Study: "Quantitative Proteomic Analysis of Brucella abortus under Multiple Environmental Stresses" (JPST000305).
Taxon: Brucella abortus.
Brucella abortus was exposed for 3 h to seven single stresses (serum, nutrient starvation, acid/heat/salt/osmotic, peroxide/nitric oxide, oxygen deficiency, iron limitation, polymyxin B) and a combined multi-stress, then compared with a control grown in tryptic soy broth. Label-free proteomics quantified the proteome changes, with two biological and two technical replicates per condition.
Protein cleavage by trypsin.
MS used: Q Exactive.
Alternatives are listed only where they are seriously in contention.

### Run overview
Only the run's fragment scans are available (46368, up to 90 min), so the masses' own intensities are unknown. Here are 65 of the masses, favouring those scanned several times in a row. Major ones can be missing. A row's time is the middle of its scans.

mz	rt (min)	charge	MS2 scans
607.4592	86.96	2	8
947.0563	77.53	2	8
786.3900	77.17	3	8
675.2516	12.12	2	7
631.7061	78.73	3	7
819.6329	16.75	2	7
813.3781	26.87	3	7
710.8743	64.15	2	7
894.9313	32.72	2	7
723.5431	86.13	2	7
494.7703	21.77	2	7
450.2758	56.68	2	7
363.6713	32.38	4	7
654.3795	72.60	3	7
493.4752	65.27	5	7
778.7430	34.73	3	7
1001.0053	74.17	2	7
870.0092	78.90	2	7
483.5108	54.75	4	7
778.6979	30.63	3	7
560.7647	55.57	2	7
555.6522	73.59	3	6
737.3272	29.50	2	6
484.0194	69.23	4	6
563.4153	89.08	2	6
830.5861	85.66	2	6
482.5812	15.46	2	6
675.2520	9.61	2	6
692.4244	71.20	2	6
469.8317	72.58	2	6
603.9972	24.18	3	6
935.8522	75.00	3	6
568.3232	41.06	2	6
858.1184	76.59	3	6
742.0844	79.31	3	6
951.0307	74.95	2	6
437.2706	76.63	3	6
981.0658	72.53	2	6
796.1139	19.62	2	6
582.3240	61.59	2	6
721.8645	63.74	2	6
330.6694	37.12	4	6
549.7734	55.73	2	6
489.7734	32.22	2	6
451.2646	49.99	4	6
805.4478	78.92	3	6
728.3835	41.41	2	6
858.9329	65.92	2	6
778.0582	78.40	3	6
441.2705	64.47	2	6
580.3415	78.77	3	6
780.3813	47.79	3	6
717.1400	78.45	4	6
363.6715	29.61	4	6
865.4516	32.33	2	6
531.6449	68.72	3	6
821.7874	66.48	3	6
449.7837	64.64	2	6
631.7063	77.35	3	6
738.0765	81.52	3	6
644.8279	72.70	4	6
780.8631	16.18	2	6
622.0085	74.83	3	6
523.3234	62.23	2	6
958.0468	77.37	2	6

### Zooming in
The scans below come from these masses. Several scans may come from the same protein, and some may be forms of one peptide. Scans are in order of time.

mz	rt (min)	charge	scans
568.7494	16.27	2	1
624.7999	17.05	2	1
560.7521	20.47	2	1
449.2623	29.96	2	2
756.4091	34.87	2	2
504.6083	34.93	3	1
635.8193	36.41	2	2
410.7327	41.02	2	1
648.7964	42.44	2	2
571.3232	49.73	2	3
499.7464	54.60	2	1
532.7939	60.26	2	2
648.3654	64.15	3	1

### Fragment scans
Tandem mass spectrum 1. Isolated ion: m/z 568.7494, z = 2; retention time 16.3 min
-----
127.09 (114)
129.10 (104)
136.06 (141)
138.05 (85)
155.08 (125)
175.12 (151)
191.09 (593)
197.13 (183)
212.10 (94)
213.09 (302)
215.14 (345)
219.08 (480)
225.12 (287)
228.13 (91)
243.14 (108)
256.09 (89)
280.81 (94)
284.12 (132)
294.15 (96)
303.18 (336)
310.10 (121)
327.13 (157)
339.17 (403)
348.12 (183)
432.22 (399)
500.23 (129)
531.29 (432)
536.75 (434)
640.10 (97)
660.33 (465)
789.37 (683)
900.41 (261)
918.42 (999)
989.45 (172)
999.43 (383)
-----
Peak identities:
175.12	y1
303.18	y3
432.22	y4
531.29	y5
660.33	y6
789.37	y7
918.42	y8
989.45	y9
219.08	b2
348.12	b3
900.41	y8-18
155.08	b2-64
284.12	b3-64
191.09	a2
536.75	precursor-64^2
Sequence: M(+15.99)AEEEVEAGR
Estimated confidence: confident
Could also be: n/a

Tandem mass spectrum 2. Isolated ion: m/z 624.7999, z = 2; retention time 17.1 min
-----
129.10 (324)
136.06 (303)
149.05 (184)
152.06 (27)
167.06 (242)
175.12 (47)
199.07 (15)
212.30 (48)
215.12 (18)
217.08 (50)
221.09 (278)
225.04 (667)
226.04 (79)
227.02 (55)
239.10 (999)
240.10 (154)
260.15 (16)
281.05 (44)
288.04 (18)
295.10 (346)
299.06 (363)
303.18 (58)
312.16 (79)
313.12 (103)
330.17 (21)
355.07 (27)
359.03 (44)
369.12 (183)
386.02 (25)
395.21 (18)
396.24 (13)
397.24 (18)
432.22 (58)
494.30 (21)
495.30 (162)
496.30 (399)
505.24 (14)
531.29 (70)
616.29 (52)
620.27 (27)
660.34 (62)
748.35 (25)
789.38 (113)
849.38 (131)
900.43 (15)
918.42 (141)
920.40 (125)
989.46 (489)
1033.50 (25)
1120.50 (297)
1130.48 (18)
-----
Relative to scan 1, this peptide measures about 112.10 Da heavier. The peaks in common include scan 1's y1, y3, y4, y5, y6, y7, y8 and y9.
Peak identities:
175.12	y1
303.18	y3
432.22	y4
531.29	y5
660.34	y6
789.38	y7
918.42	y8
989.46	y9
1120.50	y10
260.15	b2
616.29	precursor-17^2
Sequence: KMAEEEVEAGR
Estimated confidence: confident
Could also be: n/a
Likely interfering peptide: DTLATQDNTDR (2+), giving b2 217.08, b3 330.17, y4 505.24, y5 620.27, y7 849.38, y9 1033.50

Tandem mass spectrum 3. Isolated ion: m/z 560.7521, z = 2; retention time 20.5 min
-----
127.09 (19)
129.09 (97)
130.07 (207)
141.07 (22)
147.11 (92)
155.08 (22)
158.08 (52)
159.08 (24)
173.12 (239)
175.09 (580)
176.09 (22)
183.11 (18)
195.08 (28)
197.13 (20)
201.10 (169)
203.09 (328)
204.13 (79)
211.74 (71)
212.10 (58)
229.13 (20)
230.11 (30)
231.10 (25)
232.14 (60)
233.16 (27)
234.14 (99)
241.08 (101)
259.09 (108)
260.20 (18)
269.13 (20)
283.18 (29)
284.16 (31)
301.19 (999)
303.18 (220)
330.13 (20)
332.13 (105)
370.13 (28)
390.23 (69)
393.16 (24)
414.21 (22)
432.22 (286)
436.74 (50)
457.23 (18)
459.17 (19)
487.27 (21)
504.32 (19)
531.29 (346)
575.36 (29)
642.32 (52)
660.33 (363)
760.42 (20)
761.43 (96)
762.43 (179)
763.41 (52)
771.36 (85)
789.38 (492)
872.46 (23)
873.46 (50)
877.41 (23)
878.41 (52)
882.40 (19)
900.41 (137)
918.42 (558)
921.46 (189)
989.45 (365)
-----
Relative to scan 1, this peptide measures about 15.99 Da lighter. The peaks in common include scan 1's y3, y4, y5, y6, y7, y8 and y9. Moved by the same mass: that scan's b2 to 203.09, b3 to 332.13.
Peak identities:
232.14	y2
303.18	y3
432.22	y4
531.29	y5
660.33	y6
789.38	y7
918.42	y8
989.45	y9
203.09	b2
332.13	b3
414.21	y4-18
642.32	y6-18
771.36	y7-18
900.41	y8-18
231.10	internal EE-28
241.08	internal EE-18
259.09	internal EE
330.13	internal AEE
459.17	internal AEEE
Sequence: MAEEEVEAGR
Estimated confidence: confident
Could also be: n/a

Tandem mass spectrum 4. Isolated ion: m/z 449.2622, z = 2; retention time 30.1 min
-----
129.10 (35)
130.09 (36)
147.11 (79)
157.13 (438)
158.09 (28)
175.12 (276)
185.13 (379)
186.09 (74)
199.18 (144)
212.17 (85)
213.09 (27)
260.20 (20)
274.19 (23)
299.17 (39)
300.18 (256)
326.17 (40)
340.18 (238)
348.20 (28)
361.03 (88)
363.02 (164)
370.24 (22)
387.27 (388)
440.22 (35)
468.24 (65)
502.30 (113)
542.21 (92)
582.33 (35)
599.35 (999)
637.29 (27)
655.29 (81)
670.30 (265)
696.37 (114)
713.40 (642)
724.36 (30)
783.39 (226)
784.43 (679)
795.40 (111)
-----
Peak identities:
175.12	y1
274.19	y2
387.27	y3
502.30	y4
599.35	y5
300.18	y5^2
713.40	y6
784.43	y7
185.13	b2
299.17	b3
158.09	y1-17
370.24	y3-17
582.33	y5-17
696.37	y6-17
348.20	y6-18^2
157.13	a2
186.09	internal AN
213.09	internal PD
326.17	internal PDL
440.22	internal NPDL
Sequence: IANPDLVR
Estimated confidence: confident
Could also be: n/a

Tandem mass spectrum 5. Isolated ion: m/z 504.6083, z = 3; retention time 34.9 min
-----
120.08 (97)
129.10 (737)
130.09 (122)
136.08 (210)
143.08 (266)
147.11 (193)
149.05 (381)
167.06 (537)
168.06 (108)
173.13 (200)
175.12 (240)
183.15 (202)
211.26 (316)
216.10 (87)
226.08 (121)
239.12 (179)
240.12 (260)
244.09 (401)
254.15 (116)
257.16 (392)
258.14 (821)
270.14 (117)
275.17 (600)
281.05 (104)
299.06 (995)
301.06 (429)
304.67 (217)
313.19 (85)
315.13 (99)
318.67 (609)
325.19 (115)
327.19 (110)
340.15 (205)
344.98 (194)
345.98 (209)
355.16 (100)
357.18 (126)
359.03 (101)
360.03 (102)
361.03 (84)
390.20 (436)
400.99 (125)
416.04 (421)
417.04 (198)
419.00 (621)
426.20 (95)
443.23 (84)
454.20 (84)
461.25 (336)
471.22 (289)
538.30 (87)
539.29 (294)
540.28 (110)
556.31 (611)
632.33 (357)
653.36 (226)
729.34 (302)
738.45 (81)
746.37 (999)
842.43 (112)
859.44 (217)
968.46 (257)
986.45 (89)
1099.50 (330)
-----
Peak identities:
147.11	y1
275.17	y2
390.20	y3
632.33	y5
746.37	y6
859.44	y7
556.31	b5
653.36	b6
327.19	b6^2
129.10	y1-18
130.09	y1-17
257.16	y2-18
258.14	y2-17
729.34	y6-17
842.43	y7-17
538.30	b5-18
539.29	b5-17
270.14	b5-17^2
318.67	b6-17^2
315.13	internal ENA
325.19	internal PLN
357.18	internal LNE
Sequence: LKENAPLNELDQK
Estimated confidence: confident
Could also be: n/a

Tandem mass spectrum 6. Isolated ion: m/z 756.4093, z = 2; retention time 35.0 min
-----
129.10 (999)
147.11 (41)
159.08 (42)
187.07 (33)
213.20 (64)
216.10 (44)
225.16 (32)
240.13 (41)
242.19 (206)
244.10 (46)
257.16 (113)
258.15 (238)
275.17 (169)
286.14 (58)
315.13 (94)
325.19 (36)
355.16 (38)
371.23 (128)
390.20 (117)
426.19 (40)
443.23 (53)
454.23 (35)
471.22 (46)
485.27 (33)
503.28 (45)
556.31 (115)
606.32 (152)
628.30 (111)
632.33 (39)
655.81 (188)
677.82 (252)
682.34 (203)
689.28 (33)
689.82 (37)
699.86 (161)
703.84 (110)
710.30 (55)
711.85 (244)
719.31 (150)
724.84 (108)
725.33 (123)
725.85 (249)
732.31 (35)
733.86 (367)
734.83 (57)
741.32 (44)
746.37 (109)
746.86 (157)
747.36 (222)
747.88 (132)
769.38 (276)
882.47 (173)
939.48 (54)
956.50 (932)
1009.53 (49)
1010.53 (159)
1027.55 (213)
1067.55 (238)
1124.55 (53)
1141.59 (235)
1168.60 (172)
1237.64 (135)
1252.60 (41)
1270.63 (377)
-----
The same neutral mass as scan 5, at another charge and at about the same time. Shared peaks include that scan's b5, y1, y2, y3, y5 and y6.
Peak identities:
147.11	y1
275.17	y2
390.20	y3
503.28	y4
632.33	y5
746.37	y6
956.50	y8
1027.55	y9
1141.59	y10
1270.63	y11
699.86	y12^2
242.19	b2
371.23	b3
485.27	b4
556.31	b5
1009.53	b9
1237.64	b11
129.10	y1-18
257.16	y2-18
258.15	y2-17
939.48	y8-17
1010.53	y9-17
1124.55	y10-17
1252.60	y11-18
225.16	b2-17
315.13	internal ENA
325.19	internal PLN
443.23	internal KENA
454.23	internal PLNE
682.34	internal PLNELD
Sequence: LKENAPLNELDQK
Estimated confidence: confident
Could also be: n/a
Likely interfering peptide: SAGETGQLYGSVSTR (2+), giving b2 159.08, b3 216.10, y6 606.32, y7 769.38, y8 882.47, y10 1067.55, y11 1168.60

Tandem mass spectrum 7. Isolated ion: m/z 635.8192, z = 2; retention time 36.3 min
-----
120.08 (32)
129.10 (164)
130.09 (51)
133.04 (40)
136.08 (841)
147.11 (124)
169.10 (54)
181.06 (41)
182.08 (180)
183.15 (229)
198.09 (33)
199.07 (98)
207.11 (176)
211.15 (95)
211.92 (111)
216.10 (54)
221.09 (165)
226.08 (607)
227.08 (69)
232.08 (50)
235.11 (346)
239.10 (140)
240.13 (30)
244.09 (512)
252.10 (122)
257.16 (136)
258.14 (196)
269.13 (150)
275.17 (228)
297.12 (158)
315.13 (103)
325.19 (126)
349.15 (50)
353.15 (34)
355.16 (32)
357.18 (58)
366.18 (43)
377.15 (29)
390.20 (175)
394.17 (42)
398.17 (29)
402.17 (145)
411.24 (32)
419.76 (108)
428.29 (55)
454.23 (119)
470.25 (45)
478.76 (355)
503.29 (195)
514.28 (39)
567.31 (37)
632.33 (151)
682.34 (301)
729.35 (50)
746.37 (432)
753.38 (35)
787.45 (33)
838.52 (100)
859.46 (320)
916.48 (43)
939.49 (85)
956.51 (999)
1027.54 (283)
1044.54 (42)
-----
Compared with scan 5, this peptide measures about 241.18 Da lighter. The peaks in common include that scan's y1, y2, y3, y5, y6 and y7. Moved by the same mass: that scan's b5 to 315.13 (b3 here).
Peak identities:
147.11	y1
275.17	y2
390.20	y3
503.29	y4
632.33	y5
746.37	y6
859.46	y7
956.51	y8
478.76	y8^2
1027.54	y9
514.28	y9^2
244.09	b2
315.13	b3
129.10	y1-18
130.09	y1-17
257.16	y2-18
258.14	y2-17
729.35	y6-17
939.49	y8-17
470.25	y8-17^2
226.08	b2-18
297.12	b3-18
394.17	b4-18
216.10	a2
169.10	internal AP
183.15	internal PL-28
211.15	internal PL
325.19	internal PLN
357.18	internal LNE
454.23	internal PLNE
567.31	internal PLNEL
682.34	internal PLNELD
Sequence: ENAPLNELDQK
Estimated confidence: confident
Could also be: n/a

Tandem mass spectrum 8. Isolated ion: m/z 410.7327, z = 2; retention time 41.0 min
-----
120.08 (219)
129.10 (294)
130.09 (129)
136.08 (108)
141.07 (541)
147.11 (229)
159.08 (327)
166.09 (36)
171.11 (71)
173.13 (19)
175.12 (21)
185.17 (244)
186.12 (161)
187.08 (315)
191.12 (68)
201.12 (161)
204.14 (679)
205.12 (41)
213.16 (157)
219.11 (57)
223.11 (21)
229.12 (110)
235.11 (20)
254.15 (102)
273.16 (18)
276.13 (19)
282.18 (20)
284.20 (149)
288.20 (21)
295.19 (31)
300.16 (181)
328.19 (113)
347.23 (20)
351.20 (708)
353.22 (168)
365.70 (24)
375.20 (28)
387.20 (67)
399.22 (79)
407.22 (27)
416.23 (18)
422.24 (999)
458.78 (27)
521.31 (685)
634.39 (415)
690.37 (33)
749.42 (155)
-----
Peak identities:
147.11	y1
204.14	y2
351.20	y3
422.24	y4
521.31	y5
634.39	y6
749.42	y7
300.16	b3
399.22	b4
129.10	y1-18
130.09	y1-17
186.12	y2-18
159.08	a2
171.11	internal VA
185.17	internal LV-28
191.12	internal AF-28
201.12	internal DL-28
213.16	internal LV
219.11	internal AF
229.12	internal DL
276.13	internal AFG
284.20	internal LVA
328.19	internal DLV
375.20	internal VAFG
120.08	Imm-F
Sequence: ADLVAFGK
Estimated confidence: confident
Could also be: n/a

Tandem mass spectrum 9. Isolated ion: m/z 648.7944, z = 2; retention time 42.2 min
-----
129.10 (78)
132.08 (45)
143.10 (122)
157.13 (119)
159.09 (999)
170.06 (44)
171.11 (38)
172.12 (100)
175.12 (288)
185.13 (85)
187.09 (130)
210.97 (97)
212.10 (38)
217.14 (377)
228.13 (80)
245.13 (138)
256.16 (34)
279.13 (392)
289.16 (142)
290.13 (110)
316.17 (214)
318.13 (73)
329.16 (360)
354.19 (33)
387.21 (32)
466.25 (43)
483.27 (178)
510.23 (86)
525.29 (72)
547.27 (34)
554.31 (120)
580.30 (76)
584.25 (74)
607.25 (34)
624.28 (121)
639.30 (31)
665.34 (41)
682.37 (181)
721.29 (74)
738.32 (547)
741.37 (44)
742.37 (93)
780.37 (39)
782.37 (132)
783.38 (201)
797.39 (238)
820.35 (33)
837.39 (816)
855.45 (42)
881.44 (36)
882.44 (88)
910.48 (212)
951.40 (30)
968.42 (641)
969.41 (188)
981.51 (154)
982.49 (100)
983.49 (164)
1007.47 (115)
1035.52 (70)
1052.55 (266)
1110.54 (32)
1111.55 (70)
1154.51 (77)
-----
Peak identities:
175.12	y1
510.23	y4
624.28	y5
738.32	y6
837.39	y7
968.42	y8
1154.51	y9
329.16	b3
607.25	y5-17
721.29	y6-17
951.40	y8-17
290.13	internal WM-28
318.13	internal WM
159.09	Imm-W
Sequence: AAWMVNNGYDR
Estimated confidence: confident
Could also be: n/a

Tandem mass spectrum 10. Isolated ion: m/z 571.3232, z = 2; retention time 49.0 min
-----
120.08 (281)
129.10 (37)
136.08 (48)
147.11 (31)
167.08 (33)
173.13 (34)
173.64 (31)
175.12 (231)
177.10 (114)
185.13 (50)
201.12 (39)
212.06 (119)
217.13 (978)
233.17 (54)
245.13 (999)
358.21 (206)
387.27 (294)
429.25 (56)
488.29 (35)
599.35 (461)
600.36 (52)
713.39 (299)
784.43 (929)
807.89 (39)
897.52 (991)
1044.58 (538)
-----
Against scan 4, the neutral mass is about 244.12 Da heavier. The peaks in common include that scan's y1, y3, y5, y6 and y7. Moved by the same mass: scan 4's b2 to 429.25 (b4 here).
Peak identities:
175.12	y1
387.27	y3
599.35	y5
713.39	y6
784.43	y7
897.52	y8
1044.58	y9
245.13	b2
358.21	b3
429.25	b4
217.13	a2
185.13	internal IA
120.08	Imm-F
Sequence: PFIANPDLVR
Estimated confidence: confident
Could also be: n/a

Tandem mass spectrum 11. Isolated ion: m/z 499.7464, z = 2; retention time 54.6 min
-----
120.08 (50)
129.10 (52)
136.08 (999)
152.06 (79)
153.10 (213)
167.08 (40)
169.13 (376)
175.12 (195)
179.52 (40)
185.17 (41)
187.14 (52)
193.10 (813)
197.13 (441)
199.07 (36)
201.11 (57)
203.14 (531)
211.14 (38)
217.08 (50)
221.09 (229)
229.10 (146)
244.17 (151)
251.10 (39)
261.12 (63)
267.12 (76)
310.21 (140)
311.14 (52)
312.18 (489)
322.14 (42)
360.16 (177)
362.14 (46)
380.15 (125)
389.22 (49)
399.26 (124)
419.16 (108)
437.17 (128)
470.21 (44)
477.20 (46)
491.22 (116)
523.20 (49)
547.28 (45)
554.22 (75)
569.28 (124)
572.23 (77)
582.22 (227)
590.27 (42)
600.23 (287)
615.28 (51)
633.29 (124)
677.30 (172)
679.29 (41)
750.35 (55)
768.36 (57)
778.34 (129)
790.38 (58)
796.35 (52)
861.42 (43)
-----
Peak identities:
203.14	y2
399.26	y4
221.09	b2
322.14	b3
437.17	b4
600.23	b5
796.35	b7
419.16	b4-18
582.22	b5-18
778.34	b7-18
193.10	a2
572.23	a5
768.36	a7
169.13	internal PV-28
197.13	internal PV
199.07	internal TD-18
217.08	internal TD
261.12	internal YP
310.21	internal PVL
362.14	internal YTD-18
380.15	internal YTD
477.20	internal TDYP
136.08	Imm-Y
Sequence: GYTDYPVLA
Estimated confidence: confident
Could also be: n/a

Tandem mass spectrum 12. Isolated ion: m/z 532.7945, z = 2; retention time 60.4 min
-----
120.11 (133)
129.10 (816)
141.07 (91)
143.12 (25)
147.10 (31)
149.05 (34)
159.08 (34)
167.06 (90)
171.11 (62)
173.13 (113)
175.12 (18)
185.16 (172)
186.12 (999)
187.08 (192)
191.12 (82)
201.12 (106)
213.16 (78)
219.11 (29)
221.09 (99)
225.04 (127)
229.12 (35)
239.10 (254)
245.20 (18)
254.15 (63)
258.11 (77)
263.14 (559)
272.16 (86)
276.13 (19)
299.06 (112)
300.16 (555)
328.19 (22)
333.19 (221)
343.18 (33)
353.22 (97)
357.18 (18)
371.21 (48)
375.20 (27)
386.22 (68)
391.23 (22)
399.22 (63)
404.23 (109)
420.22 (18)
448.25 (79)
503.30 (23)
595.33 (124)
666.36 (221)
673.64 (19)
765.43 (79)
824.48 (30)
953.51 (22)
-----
Against scan 8, this peptide measures about 244.12 Da heavier. Shared peaks include that scan's b3 and b4. Moved by the same mass: scan 8's y1 to 391.23 (y3 here), y2 to 448.25 (y4 here), y3 to 595.33 (y5 here), y4 to 666.36 (y6 here), y5 to 765.43 (y7 here).
Peak identities:
263.14	y2
391.23	y3
448.25	y4
595.33	y5
666.36	y6
765.43	y7
300.16	b3
399.22	b4
159.08	a2
272.16	a3
276.13	internal AFG
328.19	internal DLV
333.19	internal FGK
375.20	internal VAFG
404.23	internal AFGK
Sequence: ADLVAFGKPF
Estimated confidence: confident
Could also be: n/a

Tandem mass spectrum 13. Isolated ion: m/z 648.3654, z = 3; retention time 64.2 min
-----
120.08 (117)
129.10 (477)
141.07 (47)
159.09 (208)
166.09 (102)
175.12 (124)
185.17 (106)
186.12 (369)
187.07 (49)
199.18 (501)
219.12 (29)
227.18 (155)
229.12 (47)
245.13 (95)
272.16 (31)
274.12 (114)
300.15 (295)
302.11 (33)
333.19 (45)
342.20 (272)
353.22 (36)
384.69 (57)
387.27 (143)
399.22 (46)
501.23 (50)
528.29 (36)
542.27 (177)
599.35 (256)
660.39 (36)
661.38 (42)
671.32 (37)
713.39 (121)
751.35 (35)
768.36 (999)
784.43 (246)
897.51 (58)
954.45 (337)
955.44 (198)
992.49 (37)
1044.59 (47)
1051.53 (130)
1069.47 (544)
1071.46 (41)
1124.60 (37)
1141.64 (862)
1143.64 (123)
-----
Relative to scan 10, the neutral mass is about 801.44 Da heavier. Recurring here: that scan's y1, y3, y5, y6, y7, y8 and y9.
Peak identities:
175.12	y1
387.27	y3
599.35	y5
713.39	y6
784.43	y7
897.51	y8
1044.59	y9
1141.64	y10
187.07	b2
300.15	b3
399.22	b4
1124.60	y10-17
272.16	a3
333.19	internal FGK
120.08	Imm-F
Sequence: ADLVAFGKPFIANPDLVR
Estimated confidence: confident
Could also be: n/a
Likely interfering peptide: LIDWPEGFYR (2+), giving b2 227.18, b3 342.20, y4 542.27, y5 671.32, y6 768.36, y7 954.45, y8 1069.47

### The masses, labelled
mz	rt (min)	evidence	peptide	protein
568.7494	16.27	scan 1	M(+15.99)AEEEVEAGR	Oxidoreductase, FMN-binding (Q579C2)
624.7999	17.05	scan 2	KMAEEEVEAGR	Oxidoreductase, FMN-binding (Q579C2)
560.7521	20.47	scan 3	MAEEEVEAGR	Oxidoreductase, FMN-binding (Q579C2)
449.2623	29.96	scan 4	IANPDLVR	Oxidoreductase, FMN-binding (Q579C2)
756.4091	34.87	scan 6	LKENAPLNELDQK	Oxidoreductase, FMN-binding (Q579C2)
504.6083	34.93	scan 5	LKENAPLNELDQK	Oxidoreductase, FMN-binding (Q579C2)
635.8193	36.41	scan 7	ENAPLNELDQK	Oxidoreductase, FMN-binding (Q579C2)
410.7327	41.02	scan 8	ADLVAFGK	Oxidoreductase, FMN-binding (Q579C2)
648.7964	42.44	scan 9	AAWMVNNGYDR	Oxidoreductase, FMN-binding (Q579C2)
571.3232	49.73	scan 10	PFIANPDLVR	Oxidoreductase, FMN-binding (Q579C2)
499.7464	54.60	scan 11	GYTDYPVLA	Oxidoreductase, FMN-binding (Q579C2)
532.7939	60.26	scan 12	ADLVAFGKPF	Oxidoreductase, FMN-binding (Q579C2)
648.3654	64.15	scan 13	ADLVAFGKPFIANPDLVR	Oxidoreductase, FMN-binding (Q579C2)

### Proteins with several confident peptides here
- Scans 1, 2, 3, 4, 5, 6, 7, 8, 9, 10, 11, 12 and 13: 11 peptides of Oxidoreductase, FMN-binding (BruAb2_0331, Q579C2). These scans cover residues 301-340, 342-354 and 363-371 of its 371 residues.